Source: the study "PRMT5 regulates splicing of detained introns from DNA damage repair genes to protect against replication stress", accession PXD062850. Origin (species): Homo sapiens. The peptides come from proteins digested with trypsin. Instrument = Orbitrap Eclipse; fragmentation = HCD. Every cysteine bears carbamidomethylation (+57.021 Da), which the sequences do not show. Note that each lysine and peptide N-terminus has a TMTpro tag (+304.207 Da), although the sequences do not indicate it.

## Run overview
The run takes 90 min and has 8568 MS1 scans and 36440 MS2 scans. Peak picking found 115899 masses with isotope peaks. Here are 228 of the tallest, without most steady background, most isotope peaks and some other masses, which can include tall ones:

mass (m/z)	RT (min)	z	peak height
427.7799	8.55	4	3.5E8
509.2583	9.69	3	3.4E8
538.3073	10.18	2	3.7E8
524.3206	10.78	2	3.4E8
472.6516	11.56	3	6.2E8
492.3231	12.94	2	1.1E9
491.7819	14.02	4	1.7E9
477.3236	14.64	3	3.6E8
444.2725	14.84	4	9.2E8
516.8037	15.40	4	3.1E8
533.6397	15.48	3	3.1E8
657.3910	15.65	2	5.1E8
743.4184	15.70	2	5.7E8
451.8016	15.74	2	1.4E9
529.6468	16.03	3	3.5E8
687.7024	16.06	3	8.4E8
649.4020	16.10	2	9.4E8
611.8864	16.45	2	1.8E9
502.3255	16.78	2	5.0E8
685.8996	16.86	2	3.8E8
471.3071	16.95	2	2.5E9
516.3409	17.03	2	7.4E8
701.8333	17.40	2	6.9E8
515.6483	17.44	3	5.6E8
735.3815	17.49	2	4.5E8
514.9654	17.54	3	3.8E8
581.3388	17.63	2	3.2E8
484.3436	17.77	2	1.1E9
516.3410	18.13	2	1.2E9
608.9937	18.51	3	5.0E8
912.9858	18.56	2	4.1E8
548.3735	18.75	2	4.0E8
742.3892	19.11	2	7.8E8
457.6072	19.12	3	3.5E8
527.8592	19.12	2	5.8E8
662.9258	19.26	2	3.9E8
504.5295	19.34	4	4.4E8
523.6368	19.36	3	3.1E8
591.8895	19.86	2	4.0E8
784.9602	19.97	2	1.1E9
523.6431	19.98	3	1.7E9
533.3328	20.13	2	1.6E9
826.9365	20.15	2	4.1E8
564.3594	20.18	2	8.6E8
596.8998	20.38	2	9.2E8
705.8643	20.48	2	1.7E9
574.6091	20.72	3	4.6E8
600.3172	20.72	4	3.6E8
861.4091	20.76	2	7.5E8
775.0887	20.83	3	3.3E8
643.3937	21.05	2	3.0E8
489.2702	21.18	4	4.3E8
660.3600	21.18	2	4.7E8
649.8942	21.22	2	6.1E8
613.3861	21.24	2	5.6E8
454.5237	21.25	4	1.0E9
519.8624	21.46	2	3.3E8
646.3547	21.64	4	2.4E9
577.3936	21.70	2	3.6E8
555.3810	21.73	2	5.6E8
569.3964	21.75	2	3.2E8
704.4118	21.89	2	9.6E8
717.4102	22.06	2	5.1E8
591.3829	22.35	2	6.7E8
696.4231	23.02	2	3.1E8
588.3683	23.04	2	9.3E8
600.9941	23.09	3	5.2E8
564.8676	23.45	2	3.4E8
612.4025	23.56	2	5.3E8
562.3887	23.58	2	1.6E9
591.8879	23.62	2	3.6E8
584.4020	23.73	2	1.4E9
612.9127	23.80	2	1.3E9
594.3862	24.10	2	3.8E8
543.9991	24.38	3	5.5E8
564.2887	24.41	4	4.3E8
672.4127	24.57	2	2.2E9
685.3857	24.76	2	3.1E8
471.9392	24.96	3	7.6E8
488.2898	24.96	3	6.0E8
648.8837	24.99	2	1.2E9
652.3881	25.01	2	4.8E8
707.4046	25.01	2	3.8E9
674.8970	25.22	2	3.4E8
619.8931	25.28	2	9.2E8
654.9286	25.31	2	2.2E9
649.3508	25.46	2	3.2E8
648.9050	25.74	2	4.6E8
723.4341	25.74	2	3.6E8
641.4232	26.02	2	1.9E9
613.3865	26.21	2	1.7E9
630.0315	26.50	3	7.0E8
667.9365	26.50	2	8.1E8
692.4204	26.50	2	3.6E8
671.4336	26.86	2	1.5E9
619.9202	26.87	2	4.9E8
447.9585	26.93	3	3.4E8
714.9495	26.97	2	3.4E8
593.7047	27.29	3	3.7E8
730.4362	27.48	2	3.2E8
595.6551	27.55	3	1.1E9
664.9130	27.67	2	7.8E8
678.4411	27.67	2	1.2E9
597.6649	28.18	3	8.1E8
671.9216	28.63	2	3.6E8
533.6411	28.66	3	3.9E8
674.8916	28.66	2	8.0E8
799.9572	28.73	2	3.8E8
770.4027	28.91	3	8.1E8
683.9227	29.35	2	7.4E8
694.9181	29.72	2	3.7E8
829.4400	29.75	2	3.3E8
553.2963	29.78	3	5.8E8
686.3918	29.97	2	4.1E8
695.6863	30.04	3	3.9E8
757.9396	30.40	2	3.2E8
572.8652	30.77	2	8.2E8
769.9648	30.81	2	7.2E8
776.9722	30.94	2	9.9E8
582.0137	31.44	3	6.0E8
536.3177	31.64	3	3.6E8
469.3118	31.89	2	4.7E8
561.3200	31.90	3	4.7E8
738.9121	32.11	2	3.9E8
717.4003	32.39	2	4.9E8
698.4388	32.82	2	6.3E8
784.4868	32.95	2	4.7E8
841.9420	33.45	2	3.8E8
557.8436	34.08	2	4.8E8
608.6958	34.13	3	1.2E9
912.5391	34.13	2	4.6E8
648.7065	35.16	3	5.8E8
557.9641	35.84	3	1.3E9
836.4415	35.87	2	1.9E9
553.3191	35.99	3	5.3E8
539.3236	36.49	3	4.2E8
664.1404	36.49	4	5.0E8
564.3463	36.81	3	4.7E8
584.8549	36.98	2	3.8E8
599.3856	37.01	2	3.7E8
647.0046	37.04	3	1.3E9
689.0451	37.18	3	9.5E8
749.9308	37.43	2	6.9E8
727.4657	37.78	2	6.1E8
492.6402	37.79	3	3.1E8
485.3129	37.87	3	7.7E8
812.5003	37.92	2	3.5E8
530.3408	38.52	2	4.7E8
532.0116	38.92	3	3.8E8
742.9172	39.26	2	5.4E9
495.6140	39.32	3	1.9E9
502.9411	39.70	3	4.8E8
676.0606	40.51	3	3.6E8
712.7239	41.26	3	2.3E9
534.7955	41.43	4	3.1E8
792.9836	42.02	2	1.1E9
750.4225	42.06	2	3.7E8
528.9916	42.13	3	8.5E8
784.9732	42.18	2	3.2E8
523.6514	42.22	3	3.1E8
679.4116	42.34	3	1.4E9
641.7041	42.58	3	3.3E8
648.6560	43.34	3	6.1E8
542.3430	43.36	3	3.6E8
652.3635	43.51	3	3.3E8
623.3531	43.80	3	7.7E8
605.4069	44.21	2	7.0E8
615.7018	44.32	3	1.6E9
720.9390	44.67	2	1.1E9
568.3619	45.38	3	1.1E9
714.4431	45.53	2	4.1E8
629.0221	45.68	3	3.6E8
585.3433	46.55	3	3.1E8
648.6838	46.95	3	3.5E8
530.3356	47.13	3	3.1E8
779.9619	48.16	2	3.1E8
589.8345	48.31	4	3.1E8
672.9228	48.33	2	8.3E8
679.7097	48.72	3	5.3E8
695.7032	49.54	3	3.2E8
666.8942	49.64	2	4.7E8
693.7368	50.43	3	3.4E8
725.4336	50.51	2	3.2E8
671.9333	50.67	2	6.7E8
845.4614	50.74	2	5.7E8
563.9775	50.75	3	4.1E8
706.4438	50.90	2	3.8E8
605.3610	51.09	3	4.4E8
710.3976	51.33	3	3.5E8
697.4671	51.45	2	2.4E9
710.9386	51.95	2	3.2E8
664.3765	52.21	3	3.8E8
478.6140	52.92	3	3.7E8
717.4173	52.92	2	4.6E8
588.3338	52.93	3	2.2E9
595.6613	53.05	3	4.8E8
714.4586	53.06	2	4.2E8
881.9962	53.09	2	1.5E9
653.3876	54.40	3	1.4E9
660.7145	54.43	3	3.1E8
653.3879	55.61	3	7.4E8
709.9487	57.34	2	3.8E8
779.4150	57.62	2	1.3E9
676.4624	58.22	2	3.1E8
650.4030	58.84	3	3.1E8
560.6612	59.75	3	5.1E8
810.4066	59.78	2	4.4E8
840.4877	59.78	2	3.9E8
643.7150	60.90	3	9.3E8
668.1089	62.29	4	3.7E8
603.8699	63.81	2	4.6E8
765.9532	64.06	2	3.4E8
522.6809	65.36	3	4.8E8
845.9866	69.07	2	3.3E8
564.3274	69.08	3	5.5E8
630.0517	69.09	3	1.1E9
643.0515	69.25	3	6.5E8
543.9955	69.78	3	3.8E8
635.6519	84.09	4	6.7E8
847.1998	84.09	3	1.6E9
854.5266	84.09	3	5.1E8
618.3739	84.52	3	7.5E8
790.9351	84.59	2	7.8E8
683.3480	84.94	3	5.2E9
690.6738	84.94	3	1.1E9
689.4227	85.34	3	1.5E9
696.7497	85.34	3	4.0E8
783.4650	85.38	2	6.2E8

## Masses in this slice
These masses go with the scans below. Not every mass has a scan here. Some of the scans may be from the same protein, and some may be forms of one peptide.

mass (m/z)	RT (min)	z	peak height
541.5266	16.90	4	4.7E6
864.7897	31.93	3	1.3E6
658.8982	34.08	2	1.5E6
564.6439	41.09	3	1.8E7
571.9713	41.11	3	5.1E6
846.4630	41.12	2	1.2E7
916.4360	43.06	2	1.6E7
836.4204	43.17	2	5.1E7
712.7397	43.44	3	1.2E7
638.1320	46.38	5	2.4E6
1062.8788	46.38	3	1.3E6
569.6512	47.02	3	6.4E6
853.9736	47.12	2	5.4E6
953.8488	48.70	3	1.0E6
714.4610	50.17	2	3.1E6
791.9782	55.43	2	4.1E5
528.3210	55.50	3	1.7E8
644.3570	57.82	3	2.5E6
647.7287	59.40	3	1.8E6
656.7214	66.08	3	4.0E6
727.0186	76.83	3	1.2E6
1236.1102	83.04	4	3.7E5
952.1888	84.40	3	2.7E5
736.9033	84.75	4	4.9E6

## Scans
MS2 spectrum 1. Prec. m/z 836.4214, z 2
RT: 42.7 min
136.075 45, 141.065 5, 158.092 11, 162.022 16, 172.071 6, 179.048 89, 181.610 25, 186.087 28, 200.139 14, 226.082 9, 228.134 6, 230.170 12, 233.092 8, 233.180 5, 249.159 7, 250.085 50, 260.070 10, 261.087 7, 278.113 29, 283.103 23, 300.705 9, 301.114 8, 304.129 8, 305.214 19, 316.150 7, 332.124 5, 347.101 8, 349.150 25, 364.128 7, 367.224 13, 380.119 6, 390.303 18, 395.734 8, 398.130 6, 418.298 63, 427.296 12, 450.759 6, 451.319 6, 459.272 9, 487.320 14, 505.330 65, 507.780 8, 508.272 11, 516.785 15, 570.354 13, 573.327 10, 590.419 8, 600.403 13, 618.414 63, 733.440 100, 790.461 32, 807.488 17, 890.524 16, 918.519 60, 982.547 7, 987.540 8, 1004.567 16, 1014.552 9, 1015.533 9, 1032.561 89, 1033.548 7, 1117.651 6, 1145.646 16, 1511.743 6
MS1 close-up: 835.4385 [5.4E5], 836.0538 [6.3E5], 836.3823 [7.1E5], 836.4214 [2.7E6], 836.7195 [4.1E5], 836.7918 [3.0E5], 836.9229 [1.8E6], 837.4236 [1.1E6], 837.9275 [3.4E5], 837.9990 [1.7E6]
Assignment: LSLDGQNIYNAC
Estimated probability: 99%
Protein: Polypyrimidine tract-binding protein 1 (PTBP1, P26599)
Matched peaks: 136.075 -> immonium Y | 158.092 -> internal GQ-CO | 179.048 -> y1 | 186.087 -> internal GQ | 200.139 -> internal NI-CO | 228.134 -> internal NI | 250.085 -> y2 | 278.113 -> internal YN | 301.114 -> internal DGQ | 305.214 -> cleaved tag | 316.150 -> internal SLD | 347.101 -> y3-NH3 | 349.150 -> internal YNA | 364.128 -> y3 | 390.303 -> a1 | 418.298 -> b1 | 487.320 -> b2-H2O | 505.330 -> b2 | 590.419 -> a3 | 600.403 -> b3-H2O | 618.414 -> b3 | 733.440 -> b4 | 790.461 -> b5 | 890.524 -> a6 | 918.519 -> b6 | 1004.567 -> a7 | 1014.552 -> b7-H2O | 1015.533 -> b7-NH3 | 1032.561 -> b7 | 1117.651 -> a8 | 1145.646 -> b8

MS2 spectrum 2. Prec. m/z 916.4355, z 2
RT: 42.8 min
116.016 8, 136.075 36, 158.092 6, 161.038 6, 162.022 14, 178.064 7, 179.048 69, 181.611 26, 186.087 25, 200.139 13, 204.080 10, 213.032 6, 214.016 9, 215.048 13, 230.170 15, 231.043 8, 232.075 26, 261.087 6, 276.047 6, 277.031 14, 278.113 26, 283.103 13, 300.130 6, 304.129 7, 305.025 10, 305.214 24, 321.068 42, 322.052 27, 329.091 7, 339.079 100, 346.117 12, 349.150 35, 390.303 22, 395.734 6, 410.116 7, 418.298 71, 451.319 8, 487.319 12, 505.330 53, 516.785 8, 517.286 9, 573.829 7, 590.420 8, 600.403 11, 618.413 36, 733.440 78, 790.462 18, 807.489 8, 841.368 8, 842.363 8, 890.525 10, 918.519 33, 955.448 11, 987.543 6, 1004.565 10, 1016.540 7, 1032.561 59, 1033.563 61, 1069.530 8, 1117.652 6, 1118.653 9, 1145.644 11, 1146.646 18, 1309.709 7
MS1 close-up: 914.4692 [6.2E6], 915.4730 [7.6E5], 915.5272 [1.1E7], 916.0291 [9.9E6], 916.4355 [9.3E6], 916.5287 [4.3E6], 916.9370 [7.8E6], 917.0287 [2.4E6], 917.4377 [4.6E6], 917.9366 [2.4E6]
Compared with scan 1, the neutral mass is about 160.03 Da heavier. Recurring here: scan 1's b2, b3, b4, b5, b6, b7, b8 and y1. Shifted by that mass: scan 1's y2 to 410.116 (y3 here).
Assignment: LSLDGQNIYNACC
Estimated probability: 99%
Protein: Polypyrimidine tract-binding protein 1 (PTBP1, P26599)
Matched peaks: 136.075 -> immonium Y | 158.092 -> internal GQ-CO | 161.038 -> y1-H2O | 179.048 -> y1 | 186.087 -> internal GQ | 204.080 -> internal AC-CO | 232.075 -> internal AC | 278.113 -> internal YN | 300.130 -> internal GQN | 305.214 -> cleaved tag | 321.068 -> y2-H2O | 339.079 -> y2 | 346.117 -> internal NAC | 349.150 -> internal YNA | 390.303 -> a1 | 410.116 -> y3 | 418.298 -> b1 | 487.319 -> b2-H2O | 505.330 -> b2 | 590.420 -> a3 | 600.403 -> b3-H2O | 618.413 -> b3 | 733.440 -> b4 | 790.462 -> b5 | 890.525 -> a6 | 918.519 -> b6 | 1004.565 -> a7 | 1032.561 -> b7 | 1033.563 -> b7 M+1 | 1117.652 -> a8 | 1145.644 -> b8

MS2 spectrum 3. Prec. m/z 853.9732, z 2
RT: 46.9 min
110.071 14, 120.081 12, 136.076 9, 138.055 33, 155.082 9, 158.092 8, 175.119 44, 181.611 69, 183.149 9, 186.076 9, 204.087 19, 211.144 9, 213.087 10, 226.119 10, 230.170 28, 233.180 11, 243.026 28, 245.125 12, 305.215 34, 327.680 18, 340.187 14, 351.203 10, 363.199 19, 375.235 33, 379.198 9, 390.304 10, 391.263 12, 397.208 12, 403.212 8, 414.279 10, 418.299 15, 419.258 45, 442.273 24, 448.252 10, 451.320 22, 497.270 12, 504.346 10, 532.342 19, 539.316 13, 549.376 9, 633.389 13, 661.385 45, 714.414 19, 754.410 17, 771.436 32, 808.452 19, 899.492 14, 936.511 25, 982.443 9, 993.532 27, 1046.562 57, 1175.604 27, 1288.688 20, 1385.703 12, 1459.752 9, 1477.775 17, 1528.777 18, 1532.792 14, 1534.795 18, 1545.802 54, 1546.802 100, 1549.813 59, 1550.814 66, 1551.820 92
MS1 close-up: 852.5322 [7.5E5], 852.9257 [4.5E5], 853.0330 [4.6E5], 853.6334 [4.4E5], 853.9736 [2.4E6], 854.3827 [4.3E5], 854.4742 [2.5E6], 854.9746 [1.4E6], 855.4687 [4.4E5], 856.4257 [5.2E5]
Assignment: NLEFQGPLEISR
Estimated probability: 99%
Protein: Vacuolar protein sorting-associated protein 37C (VPS37C, A5D8V6)
Matched peaks: 120.081 -> immonium F | 158.092 -> y1-NH3 | 175.119 -> y1 | 245.125 -> y2-NH3 | 305.215 -> cleaved tag | 340.187 -> internal PLE | 375.235 -> y3 | 391.263 -> a1 | 397.208 -> internal GPLE | 419.258 -> b1 | 504.346 -> a2 | 532.342 -> b2 | 633.389 -> a3 | 661.385 -> b3 | 714.414 -> y6 | 754.410 -> y7-NH3 | 771.436 -> y7 | 808.452 -> b4 | 899.492 -> y8 | 936.511 -> b5 | 993.532 -> b6 | 1046.562 -> y9 | 1175.604 -> y10 | 1288.688 -> y11

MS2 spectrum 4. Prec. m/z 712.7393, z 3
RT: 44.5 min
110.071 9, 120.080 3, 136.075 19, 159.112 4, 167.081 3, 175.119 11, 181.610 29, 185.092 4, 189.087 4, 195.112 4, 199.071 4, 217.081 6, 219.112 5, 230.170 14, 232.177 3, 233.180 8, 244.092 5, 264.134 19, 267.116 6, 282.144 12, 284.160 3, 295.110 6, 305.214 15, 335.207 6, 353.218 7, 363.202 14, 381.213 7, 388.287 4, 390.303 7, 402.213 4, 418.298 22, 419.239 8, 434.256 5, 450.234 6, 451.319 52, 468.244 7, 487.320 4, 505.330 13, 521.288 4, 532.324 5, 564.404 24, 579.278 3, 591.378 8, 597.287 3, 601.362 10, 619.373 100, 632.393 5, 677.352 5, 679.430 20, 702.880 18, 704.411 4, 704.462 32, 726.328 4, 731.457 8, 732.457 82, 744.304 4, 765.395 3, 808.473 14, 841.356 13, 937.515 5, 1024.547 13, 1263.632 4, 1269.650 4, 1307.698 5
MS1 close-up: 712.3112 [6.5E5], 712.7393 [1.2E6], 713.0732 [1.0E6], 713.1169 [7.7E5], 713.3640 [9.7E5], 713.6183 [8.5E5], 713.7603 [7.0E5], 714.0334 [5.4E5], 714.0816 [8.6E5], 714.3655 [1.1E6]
Assignment: LSNIPPSVSEEDLK
Estimated probability: 99%
Protein: Polypyrimidine tract-binding protein 1 (PTBP1, P26599)
Matched peaks: 167.081 -> internal PS-H2O | 185.092 -> internal PS | 189.087 -> internal SE-CO | 195.112 -> internal PP | 199.071 -> internal SE-H2O | 217.081 -> internal SE | 264.134 -> internal PPS-H2O | 282.144 -> internal PPS | 284.160 -> internal PSV | 305.214 -> cleaved tag | 381.213 -> internal PPSV | 390.303 -> a1 | 418.298 -> b1 | 451.319 -> y1 | 468.244 -> internal PPSVS | 487.320 -> b2-H2O | 505.330 -> b2 | 564.404 -> y2 | 591.378 -> a3 | 597.287 -> internal PPSVSE | 601.362 -> b3-H2O | 619.373 -> b3 | 679.430 -> y3 | 702.880 -> y10++ | 704.462 -> a4 | 732.457 -> b4 | 808.473 -> y4 | 937.515 -> y5 | 1024.547 -> y6 | 1307.698 -> y9

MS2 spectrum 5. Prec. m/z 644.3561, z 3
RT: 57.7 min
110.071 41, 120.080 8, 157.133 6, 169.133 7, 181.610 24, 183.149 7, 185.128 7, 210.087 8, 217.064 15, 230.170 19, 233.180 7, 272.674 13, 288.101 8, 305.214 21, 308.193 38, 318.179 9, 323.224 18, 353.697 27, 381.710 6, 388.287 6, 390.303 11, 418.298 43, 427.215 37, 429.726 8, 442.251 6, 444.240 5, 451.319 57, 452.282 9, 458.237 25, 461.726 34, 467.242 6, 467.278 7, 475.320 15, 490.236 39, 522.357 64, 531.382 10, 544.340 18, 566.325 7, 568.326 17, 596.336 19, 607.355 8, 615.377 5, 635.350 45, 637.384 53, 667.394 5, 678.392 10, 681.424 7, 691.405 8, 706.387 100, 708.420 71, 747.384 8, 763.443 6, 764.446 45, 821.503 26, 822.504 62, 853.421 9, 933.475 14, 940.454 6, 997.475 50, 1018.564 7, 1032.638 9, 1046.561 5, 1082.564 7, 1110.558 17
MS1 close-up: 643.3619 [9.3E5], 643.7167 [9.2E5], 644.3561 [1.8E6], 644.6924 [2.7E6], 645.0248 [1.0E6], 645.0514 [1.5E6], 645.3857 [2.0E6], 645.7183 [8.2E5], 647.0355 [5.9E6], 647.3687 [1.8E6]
Assignment: IGCAM(+15.99)SGLIADAK
Estimated probability: 99%
Protein: Proteasome subunit alpha type-5 (PSMA5, P28066)
Matched peaks: 157.133 -> internal IA-CO | 185.128 -> internal IA | 305.214 -> cleaved tag | 390.303 -> a1 | 418.298 -> b1 | 451.319 -> y1 | 475.320 -> b2 | 522.357 -> y2 | 607.355 -> a3 | 635.350 -> b3 | 637.384 -> y3 | 678.392 -> a4 | 706.387 -> b4 | 708.420 -> y4 | 821.503 -> y5 | 853.421 -> b5 | 933.475 -> b7-CH4SO | 940.454 -> b6 | 997.475 -> b7 | 1046.561 -> b8-CH4SO | 1082.564 -> a8 | 1110.558 -> b8

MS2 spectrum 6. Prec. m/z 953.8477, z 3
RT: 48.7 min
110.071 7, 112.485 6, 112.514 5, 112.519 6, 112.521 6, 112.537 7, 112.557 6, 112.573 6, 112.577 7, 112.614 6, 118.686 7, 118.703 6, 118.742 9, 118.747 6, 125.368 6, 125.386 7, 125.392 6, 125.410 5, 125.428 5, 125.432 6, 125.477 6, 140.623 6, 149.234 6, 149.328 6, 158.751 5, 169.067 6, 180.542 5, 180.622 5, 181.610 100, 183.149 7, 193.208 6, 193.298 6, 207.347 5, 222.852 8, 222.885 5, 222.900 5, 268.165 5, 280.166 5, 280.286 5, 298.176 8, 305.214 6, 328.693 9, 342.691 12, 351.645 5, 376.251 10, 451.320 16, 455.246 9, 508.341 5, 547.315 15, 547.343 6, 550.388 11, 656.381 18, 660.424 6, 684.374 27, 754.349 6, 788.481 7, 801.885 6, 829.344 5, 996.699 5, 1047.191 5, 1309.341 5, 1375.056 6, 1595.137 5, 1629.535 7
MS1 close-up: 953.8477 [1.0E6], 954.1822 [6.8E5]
Assignment: ANGHPQQNGEGEPVTLFEVVK at M+1
Estimated probability: 65%
Could also be: ANGHPQQN(+0.98)GEGEPVTLFEVVK, 20%
Protein: Cohesin subunit SA-1 (STAG1, Q8WVM7)
Matched peaks for the first candidate: 110.071 -> immonium H | 280.166 -> internal PVT-H2O | 298.176 -> internal PVT | 305.214 -> cleaved tag | 342.691 -> b4++ | 376.251 -> b1 | 451.320 -> y1 | 455.246 -> b6++ | 547.315 -> b3 | 550.388 -> y2 | 656.381 -> a4 | 684.374 -> b4 | 801.885 -> b13-H2O++

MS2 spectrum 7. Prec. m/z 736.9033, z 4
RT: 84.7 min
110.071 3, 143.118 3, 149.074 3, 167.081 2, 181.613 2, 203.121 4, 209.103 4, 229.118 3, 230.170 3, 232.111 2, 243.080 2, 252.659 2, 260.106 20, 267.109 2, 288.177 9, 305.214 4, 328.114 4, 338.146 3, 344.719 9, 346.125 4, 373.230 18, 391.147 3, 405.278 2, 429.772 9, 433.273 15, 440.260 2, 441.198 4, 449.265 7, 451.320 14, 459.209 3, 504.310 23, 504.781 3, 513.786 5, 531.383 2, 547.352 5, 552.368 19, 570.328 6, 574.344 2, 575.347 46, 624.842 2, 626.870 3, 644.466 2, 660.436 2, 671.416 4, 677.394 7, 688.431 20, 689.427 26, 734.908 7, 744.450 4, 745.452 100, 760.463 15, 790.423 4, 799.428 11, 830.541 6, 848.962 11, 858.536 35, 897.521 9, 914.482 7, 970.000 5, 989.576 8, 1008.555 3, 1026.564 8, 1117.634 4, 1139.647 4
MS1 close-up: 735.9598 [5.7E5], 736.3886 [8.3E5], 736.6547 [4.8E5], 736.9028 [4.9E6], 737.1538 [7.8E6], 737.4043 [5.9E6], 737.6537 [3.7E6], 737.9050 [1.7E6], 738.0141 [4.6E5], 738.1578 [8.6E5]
Assignment: QAALGIMQMVEDTLIEHAHTK
Estimated probability: 99%
Protein: Insulin-degrading enzyme (IDE, P14735)
Matched peaks: 110.071 -> immonium H | 209.103 -> internal HA | 229.118 -> internal VE | 232.111 -> internal MQ-CO | 260.106 -> internal MQ | 267.109 -> internal EH | 305.214 -> cleaved tag | 328.114 -> internal EDT-H2O | 338.146 -> internal EHA | 346.125 -> internal EDT | 391.147 -> internal MQM | 405.278 -> a1 | 433.273 -> b1 | 440.260 -> y5-H2O++ | 449.265 -> y5++ | 451.320 -> y1 | 459.209 -> internal EDTL | 504.310 -> b2 | 504.781 -> y6-H2O++ | 513.786 -> y6++ | 547.352 -> a3 | 552.368 -> y2 | 570.328 -> y7++ | 575.347 -> b3 | 626.870 -> y8++ | 660.436 -> a4 | 671.416 -> y3-H2O | 677.394 -> y9++ | 688.431 -> b4 | 689.427 -> y3 | 734.908 -> y10++ | 745.452 -> b5 | 760.463 -> y4 | 790.423 -> y11-H2O++ | 799.428 -> y11++ | 830.541 -> a6 | 848.962 -> y12++ | 858.536 -> b6 | 897.521 -> y5 | 914.482 -> y13++ | 970.000 -> y14-NH3++ | 989.576 -> b7 | 1008.555 -> y6-H2O | 1026.564 -> y6 | 1117.634 -> b8 | 1139.647 -> y7

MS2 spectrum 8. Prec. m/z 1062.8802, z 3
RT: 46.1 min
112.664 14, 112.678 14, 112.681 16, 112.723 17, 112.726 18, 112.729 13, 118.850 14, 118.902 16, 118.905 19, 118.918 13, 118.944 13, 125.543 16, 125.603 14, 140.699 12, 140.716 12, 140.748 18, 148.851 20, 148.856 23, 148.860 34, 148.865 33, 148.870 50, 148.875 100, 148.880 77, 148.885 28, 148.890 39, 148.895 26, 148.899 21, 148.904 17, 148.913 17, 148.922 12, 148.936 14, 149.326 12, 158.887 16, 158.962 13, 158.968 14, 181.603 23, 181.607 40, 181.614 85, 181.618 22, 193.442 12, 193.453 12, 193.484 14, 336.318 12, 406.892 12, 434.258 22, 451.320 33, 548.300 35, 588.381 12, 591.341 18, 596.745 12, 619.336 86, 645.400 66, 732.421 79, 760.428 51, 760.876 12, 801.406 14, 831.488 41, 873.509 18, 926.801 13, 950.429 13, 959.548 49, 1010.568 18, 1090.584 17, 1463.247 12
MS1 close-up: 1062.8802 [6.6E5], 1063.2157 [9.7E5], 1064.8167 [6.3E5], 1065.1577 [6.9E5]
Assignment: ENALVQMADGNQAQLAMSHLN(+0.98)GHK
Estimated probability: 99%
Protein: Polypyrimidine tract-binding protein 1 (PTBP1, P26599)
Matched peaks: 434.258 -> b1 | 451.320 -> y1 | 548.300 -> b2 | 588.381 -> y2 | 591.341 -> a3 | 619.336 -> b3 | 645.400 -> y3 | 732.421 -> b4 | 760.428 -> y4 | 831.488 -> b5 | 873.509 -> y5 | 959.548 -> b6 | 1010.568 -> y6 | 1090.584 -> b7

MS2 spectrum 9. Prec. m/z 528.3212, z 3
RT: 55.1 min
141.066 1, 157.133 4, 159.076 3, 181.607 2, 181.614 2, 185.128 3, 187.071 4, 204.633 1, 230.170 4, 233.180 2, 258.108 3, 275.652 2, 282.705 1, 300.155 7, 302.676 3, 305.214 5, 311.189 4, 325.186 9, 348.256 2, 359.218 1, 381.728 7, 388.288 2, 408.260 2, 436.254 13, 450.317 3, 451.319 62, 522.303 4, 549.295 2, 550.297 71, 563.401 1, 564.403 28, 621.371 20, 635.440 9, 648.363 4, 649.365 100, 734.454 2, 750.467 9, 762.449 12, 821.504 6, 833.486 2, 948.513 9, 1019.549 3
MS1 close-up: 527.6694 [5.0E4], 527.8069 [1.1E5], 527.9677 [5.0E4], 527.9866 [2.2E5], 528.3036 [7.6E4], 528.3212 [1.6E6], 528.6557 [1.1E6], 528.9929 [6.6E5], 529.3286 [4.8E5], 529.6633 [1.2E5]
Assignment: MNVLADALK
Estimated probability: 99%
Protein: Small ribosomal subunit protein uS8 (RPS15A, P62244)
Matched peaks: 157.133 -> internal LA-CO | 159.076 -> internal AD-CO | 185.128 -> internal LA | 187.071 -> internal AD | 258.108 -> internal ADA | 282.705 -> y2++ | 300.155 -> internal LAD | 305.214 -> cleaved tag | 408.260 -> a1 | 436.254 -> b1 | 451.319 -> y1 | 522.303 -> a2 | 550.297 -> b2 | 564.403 -> y2 | 621.371 -> a3 | 635.440 -> y3 | 649.365 -> b3 | 734.454 -> a4 | 750.467 -> y4 | 762.449 -> b4 | 821.504 -> y5 | 833.486 -> b5 | 948.513 -> b6 | 1019.549 -> b7

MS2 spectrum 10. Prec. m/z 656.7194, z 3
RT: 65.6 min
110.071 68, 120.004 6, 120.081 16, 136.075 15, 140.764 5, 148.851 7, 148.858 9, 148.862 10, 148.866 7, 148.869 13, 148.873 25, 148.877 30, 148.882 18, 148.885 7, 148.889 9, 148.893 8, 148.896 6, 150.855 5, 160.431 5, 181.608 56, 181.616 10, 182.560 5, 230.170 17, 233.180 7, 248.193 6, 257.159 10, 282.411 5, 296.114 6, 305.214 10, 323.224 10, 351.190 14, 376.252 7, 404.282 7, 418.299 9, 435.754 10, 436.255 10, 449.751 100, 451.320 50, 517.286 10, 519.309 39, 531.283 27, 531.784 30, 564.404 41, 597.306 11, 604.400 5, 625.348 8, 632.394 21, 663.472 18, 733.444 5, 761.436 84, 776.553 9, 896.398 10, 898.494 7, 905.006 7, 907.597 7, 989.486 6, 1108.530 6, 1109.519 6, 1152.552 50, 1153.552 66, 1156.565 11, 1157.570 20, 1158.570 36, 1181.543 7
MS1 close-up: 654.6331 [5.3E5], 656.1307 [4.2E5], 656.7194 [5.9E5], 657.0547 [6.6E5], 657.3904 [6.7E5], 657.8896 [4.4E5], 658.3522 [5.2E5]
Assignment: VDLEHYMLVLK
Estimated probability: 99%
Protein: Protein FAM118A (FAM118A, Q9NWS6)
Matched peaks: 110.071 -> immonium H | 136.075 -> immonium Y | 305.214 -> cleaved tag | 404.282 -> b1 | 449.751 -> b5++ | 451.320 -> y1 | 519.309 -> b2 | 531.283 -> b6++ | 531.784 -> b6++ M+1 | 564.404 -> y2 | 604.400 -> a3 | 632.394 -> b3 | 663.472 -> y3 | 733.444 -> a4 | 761.436 -> b4 | 776.553 -> y4 | 898.494 -> b5 | 907.597 -> y5

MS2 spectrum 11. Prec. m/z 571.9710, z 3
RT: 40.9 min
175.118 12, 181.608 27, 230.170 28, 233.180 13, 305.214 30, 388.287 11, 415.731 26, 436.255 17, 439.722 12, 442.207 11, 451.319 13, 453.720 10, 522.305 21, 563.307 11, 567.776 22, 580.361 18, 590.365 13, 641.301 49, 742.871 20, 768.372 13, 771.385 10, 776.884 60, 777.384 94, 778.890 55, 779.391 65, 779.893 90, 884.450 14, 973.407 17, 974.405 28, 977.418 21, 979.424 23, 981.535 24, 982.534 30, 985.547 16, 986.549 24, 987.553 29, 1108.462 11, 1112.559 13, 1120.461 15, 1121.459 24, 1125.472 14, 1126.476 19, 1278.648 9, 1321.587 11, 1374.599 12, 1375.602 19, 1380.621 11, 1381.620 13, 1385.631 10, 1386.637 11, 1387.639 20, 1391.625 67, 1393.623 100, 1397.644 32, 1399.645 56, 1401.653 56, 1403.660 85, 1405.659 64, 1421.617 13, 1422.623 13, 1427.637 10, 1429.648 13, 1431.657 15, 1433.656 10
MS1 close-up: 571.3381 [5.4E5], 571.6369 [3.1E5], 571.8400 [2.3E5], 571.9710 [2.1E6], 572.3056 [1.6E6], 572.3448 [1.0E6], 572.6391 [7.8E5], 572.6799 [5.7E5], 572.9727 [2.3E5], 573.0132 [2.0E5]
Assignment: unknown

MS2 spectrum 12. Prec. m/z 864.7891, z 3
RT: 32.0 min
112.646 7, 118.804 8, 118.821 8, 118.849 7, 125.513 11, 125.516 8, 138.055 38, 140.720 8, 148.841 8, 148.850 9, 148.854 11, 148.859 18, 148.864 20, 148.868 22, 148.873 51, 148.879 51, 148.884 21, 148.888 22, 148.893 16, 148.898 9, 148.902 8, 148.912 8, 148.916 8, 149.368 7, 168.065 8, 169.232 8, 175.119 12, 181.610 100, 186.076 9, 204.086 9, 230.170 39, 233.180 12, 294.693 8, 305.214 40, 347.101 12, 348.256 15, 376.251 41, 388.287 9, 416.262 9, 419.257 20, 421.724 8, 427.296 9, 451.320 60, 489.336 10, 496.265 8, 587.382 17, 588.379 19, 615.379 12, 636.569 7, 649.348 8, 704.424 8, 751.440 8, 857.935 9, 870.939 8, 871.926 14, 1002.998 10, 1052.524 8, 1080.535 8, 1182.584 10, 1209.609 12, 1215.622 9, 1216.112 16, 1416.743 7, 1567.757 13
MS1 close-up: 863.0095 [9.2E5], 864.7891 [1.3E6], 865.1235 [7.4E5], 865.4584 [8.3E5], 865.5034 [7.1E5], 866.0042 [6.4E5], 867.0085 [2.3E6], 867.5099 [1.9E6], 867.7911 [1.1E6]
Assignment: AIGSASEGAQSSLQEVYHK plus a sodium ion in place of a proton (+21.982 Da), site not determined
Estimated probability: 40%
Protein: Proteasome subunit alpha type-5 (PSMA5, P28066), if the peptide is right
Matched peaks: 294.693 -> y2++ | 305.214 -> cleaved tag | 348.256 -> a1 | 376.251 -> b1 | 451.320 -> y1 | 489.336 -> b2 | 588.379 -> y2 | 615.379 -> b4-H2O | 704.424 -> b5 | 751.440 -> y3 | 1052.524 -> y17++ | 1416.743 -> y9

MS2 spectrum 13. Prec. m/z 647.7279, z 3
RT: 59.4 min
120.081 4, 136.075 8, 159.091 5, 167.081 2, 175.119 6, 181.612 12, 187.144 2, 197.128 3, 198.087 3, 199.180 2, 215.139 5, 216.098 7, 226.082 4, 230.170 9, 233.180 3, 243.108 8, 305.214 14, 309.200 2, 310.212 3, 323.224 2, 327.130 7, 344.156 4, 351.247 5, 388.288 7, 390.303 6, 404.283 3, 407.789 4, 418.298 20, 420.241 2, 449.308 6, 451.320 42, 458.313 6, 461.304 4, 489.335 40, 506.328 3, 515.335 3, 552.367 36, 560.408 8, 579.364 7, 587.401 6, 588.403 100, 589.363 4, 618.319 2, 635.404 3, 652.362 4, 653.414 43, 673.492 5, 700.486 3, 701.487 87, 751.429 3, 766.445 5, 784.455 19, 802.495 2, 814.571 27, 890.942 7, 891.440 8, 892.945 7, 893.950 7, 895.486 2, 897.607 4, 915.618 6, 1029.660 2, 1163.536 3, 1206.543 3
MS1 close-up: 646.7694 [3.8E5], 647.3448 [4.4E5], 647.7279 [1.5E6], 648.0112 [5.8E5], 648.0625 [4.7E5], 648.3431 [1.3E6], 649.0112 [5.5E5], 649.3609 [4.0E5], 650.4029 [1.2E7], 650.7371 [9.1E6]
Assignment: LAVILTNQMTTK
Estimated probability: 99%
Protein: DNA repair protein RAD51 homolog 3 (RAD51C, O43502)
Matched peaks: 187.144 -> internal LT-CO | 197.128 -> internal LT-H2O | 198.087 -> internal TN-H2O | 215.139 -> internal LT | 216.098 -> internal TN | 243.108 -> internal NQ | 305.214 -> cleaved tag | 344.156 -> internal TNQ | 390.303 -> a1 | 418.298 -> b1 | 451.320 -> y1 | 489.335 -> b2 | 552.367 -> y2 | 560.408 -> a3 | 588.403 -> b3 | 635.404 -> y3-H2O | 653.414 -> y3 | 673.492 -> a4 | 701.487 -> b4 | 766.445 -> y4-H2O | 784.455 -> y4 | 814.571 -> b5 | 895.486 -> y5-NH3 | 897.607 -> b6-H2O | 915.618 -> b6 | 1029.660 -> b7

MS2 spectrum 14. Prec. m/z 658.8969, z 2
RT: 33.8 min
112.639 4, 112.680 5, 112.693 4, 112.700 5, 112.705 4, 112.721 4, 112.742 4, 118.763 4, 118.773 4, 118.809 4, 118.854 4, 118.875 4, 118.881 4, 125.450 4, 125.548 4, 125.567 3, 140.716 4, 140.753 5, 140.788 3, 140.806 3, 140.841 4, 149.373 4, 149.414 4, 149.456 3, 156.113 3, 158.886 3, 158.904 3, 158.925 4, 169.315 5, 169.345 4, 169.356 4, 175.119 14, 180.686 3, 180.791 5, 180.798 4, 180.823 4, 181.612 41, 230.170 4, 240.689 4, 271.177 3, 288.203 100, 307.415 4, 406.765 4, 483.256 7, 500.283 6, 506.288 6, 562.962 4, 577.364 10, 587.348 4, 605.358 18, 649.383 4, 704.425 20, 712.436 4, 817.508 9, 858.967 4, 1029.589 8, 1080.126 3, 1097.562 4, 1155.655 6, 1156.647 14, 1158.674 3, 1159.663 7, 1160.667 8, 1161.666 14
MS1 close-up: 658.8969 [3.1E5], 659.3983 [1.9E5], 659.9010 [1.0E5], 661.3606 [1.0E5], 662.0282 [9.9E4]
Assignment: NSVVIPDLR
Estimated probability: 99%
Protein: Roundabout homolog 1 (ROBO1, Q9Y6N7)
Matched peaks: 175.119 -> y1 | 271.177 -> y2-NH3 | 288.203 -> y2 | 483.256 -> y4-NH3 | 500.283 -> y4 | 506.288 -> b2 | 577.364 -> a3 | 587.348 -> b3-H2O | 605.358 -> b3 | 704.425 -> b4 | 712.436 -> y6 | 817.508 -> b5 | 1029.589 -> b7

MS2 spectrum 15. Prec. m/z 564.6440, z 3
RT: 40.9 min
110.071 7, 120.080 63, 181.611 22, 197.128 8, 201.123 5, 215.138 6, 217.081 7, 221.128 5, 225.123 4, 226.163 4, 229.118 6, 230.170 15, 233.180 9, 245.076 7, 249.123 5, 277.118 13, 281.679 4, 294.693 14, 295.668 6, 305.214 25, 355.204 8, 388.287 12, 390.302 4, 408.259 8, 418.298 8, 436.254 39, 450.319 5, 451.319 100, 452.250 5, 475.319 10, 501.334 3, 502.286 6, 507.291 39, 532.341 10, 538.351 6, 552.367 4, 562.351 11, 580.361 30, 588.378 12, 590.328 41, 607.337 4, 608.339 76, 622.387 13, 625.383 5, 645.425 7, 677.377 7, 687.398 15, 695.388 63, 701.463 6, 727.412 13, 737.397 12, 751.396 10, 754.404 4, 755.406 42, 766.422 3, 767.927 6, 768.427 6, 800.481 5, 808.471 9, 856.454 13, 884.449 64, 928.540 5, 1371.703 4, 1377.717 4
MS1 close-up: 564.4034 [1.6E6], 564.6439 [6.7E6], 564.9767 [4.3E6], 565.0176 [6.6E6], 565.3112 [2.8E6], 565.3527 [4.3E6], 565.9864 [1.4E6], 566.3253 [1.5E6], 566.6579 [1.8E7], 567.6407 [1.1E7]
Assignment: MATFEIDEK
Estimated probability: 99%
Protein: Insulin-degrading enzyme (IDE, P14735)
Matched peaks: 120.080 -> immonium F | 201.123 -> internal ID-CO | 217.081 -> internal DE-CO | 221.128 -> internal TF-CO | 226.163 -> y1++ | 229.118 -> internal ID | 245.076 -> internal DE | 249.123 -> internal TF | 277.118 -> internal FE | 281.679 -> y2-H2O++ | 305.214 -> cleaved tag | 408.259 -> a1 | 436.254 -> b1 | 451.319 -> y1 | 507.291 -> b2 | 562.351 -> y2-H2O | 580.361 -> y2 | 590.328 -> b3-H2O | 608.339 -> b3 | 677.377 -> y3-H2O | 695.388 -> y3 | 727.412 -> a4 | 737.397 -> b4-H2O | 755.406 -> b4 | 808.471 -> y4 | 856.454 -> a5 | 884.449 -> b5

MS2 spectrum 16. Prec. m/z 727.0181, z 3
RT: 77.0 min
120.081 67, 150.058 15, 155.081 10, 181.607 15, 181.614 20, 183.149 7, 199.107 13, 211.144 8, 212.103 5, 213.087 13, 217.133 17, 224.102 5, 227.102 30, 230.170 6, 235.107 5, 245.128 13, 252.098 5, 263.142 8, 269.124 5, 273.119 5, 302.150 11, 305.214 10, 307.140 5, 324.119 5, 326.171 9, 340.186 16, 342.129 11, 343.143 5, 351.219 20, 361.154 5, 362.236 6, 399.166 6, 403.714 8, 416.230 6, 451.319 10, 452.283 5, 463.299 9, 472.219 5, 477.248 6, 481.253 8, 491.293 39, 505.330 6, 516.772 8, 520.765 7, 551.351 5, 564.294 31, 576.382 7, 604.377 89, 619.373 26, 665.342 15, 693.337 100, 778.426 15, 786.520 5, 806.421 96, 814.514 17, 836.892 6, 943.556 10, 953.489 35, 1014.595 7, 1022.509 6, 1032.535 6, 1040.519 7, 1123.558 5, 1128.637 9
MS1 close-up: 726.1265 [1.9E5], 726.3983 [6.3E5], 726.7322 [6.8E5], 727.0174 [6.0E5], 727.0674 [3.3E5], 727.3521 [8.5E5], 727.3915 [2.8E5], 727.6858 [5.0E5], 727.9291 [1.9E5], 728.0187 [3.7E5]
Assignment: GSDELFSTCVTNGPFIM
Estimated probability: 99%
Protein: Polypyrimidine tract-binding protein 1 (PTBP1, P26599)
Matched peaks: 120.081 -> immonium F | 150.058 -> y1 | 263.142 -> y2 | 269.124 -> internal NGP | 273.119 -> internal TNG | 302.150 -> internal GPF | 305.214 -> cleaved tag | 343.143 -> internal TCV-H2O | 361.154 -> internal TCV | 362.236 -> b1 | 564.294 -> b3 | 665.342 -> a4 | 693.337 -> b4 | 778.426 -> a5 | 806.421 -> b5 | 953.489 -> b6 | 1022.509 -> b7-H2O | 1040.519 -> b7 | 1123.558 -> b8-H2O

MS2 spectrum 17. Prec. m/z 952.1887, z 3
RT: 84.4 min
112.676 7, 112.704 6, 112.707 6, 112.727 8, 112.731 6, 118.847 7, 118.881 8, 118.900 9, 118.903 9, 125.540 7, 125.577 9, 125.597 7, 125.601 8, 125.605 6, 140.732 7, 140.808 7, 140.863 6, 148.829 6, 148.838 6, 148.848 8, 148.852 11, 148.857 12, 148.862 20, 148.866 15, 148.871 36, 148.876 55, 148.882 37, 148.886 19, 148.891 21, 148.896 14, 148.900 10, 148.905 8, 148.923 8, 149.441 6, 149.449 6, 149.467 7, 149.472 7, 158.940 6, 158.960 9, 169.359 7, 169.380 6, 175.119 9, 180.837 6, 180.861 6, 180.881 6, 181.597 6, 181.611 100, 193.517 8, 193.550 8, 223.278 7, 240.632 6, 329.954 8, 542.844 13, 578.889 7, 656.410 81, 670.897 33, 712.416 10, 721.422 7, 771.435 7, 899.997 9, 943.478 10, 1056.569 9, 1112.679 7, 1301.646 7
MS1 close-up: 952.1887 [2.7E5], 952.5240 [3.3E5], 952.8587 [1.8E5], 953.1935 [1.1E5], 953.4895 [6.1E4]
Assignment: LRPSPGSLLDTIEDLGDDPALSLR
Estimated probability: 90%
Protein: Receptor expression-enhancing protein 2 (REEP2, Q9BRK0)
Matched peaks: 175.119 -> y1 | 656.410 -> y6 | 670.897 -> b10++ | 712.416 -> b11-H2O++ | 721.422 -> b11++ | 771.435 -> y7 | 899.997 -> b14++ | 943.478 -> y9 | 1056.569 -> y10 | 1112.679 -> b8

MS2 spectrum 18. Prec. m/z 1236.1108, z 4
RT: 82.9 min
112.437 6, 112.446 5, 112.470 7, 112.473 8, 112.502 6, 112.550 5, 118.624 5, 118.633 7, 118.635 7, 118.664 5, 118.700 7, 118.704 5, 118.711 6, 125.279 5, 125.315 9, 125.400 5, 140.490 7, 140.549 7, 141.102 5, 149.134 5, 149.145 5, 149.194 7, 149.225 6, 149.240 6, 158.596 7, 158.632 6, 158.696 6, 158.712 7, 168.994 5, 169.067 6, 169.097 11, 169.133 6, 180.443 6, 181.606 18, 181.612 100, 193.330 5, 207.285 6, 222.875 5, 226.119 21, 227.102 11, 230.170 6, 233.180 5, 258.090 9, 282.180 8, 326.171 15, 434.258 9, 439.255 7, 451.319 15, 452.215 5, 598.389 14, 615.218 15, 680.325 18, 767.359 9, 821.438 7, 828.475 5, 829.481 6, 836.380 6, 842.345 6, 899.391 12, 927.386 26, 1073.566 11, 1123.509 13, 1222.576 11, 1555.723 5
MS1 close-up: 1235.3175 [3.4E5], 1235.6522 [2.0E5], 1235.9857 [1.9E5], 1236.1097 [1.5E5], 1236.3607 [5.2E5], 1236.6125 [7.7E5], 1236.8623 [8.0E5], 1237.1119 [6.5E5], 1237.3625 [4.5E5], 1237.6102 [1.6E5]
Assignment: EMDSCPVVGEFPCQNDINLSQAPALPQPEVIQNMTEFK
Estimated probability: 90%
Protein: Insulin-degrading enzyme (IDE, P14735)
Matched peaks: 282.180 -> internal PAL | 326.171 -> internal PEV | 434.258 -> b1 | 439.255 -> internal PEVI | 451.319 -> y1 | 452.215 -> internal PQPE | 598.389 -> y2 | 615.218 -> internal PCQND | 680.325 -> b3 | 767.359 -> b4 | 828.475 -> y4 | 829.481 -> y4 M+1 | 899.391 -> a5 | 927.386 -> b5 | 1073.566 -> y6 | 1123.509 -> b7 | 1222.576 -> b8 | 1555.723 -> b11

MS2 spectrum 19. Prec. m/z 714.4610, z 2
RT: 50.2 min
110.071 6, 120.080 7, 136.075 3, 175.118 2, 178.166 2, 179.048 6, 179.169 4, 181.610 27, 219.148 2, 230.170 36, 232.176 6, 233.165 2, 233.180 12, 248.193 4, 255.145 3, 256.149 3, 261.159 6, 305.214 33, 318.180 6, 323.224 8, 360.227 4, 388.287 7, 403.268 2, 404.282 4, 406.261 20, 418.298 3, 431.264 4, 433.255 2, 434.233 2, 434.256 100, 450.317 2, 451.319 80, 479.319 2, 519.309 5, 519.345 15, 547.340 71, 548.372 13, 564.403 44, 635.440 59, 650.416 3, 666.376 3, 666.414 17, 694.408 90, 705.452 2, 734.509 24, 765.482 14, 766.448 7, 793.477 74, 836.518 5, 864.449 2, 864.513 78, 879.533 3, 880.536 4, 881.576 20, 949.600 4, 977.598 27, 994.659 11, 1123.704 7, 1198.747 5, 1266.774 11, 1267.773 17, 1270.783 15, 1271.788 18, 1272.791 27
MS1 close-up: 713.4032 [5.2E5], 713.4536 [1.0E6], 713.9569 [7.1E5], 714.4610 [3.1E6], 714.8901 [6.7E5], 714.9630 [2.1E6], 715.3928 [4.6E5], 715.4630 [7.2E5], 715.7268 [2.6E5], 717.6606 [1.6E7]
Assignment: EIFVAIK
Estimated probability: 99%
Protein: Ephrin type-B receptor 2 (EPHB2, P29323)
Matched peaks: 120.080 -> immonium F | 233.165 -> internal IF-CO | 261.159 -> internal IF | 305.214 -> cleaved tag | 318.180 -> internal FVA | 360.227 -> internal IFV | 406.261 -> a1 | 431.264 -> internal IFVA | 434.256 -> b1 | 451.319 -> y1 | 519.345 -> a2 | 547.340 -> b2 | 564.403 -> y2 | 635.440 -> y3 | 666.414 -> a3 | 694.408 -> b3 | 705.452 -> precursor-H2O++ | 734.509 -> y4 | 765.482 -> a4 | 793.477 -> b4 | 836.518 -> a5 | 864.513 -> b5 | 881.576 -> y5 | 949.600 -> a6 | 977.598 -> b6 | 994.659 -> y6

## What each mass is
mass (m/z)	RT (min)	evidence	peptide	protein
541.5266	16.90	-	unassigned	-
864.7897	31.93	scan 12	AIGSASEGAQSSLQEVYHK, carrying a sodium ion in place of a proton (+21.982 Da) at an undetermined site (only a guess)	PSMA5, if the peptide is right
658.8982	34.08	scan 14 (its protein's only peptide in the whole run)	NSVVIPDLR	ROBO1 (rests on one peptide)
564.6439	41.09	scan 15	MATFEIDEK	IDE
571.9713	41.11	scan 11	unassigned	-
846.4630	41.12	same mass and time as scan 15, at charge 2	MATFEIDEK	IDE
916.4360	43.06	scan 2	LSLDGQNIYNACC	PTBP1
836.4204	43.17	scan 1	LSLDGQNIYNAC	PTBP1
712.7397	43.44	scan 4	LSNIPPSVSEEDLK	PTBP1
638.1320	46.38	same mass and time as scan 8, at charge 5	ENALVQMADGNQAQLAMSHLN(+0.98)GHK	PTBP1
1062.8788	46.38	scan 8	ENALVQMADGNQAQLAMSHLN(+0.98)GHK	PTBP1
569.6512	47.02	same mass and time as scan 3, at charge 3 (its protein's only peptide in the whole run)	NLEFQGPLEISR	VPS37C (rests on one peptide)
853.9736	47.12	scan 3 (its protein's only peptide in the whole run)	NLEFQGPLEISR	VPS37C (rests on one peptide)
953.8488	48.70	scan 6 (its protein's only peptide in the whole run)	ANGHPQQNGEGEPVTLFEVVK at M+1 (uncertain)	STAG1 (rests on one peptide)
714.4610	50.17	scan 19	EIFVAIK	EPHB2
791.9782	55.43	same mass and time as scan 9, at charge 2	MNVLADALK	RPS15A
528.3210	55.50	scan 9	MNVLADALK	RPS15A
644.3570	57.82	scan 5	IGCAM(+15.99)SGLIADAK	PSMA5
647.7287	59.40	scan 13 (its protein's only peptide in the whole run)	LAVILTNQMTTK	RAD51C (rests on one peptide)
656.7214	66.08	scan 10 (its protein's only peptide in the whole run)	VDLEHYMLVLK	FAM118A (rests on one peptide)
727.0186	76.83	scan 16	GSDELFSTCVTNGPFIM	PTBP1
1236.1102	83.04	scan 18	EMDSCPVVGEFPCQNDINLSQAPALPQPEVIQNMTEFK	IDE
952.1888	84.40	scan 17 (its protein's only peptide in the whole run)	LRPSPGSLLDTIEDLGDDPALSLR	REEP2 (rests on one peptide)
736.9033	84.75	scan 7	QAALGIMQMVEDTLIEHAHTK	IDE

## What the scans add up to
- Scans 1, 2, 4, 8 and 16: 5 peptides of Polypyrimidine tract-binding protein 1 (PTBP1, P26599). These scans cover residues 15-31, 239-251, 401-424 and 484-497 of its 557 residues.
- Scans 7, 15 and 18: 3 peptides of Insulin-degrading enzyme (IDE, P14735). These scans cover residues 649-657, 736-756 and 962-999 of its 1019 residues.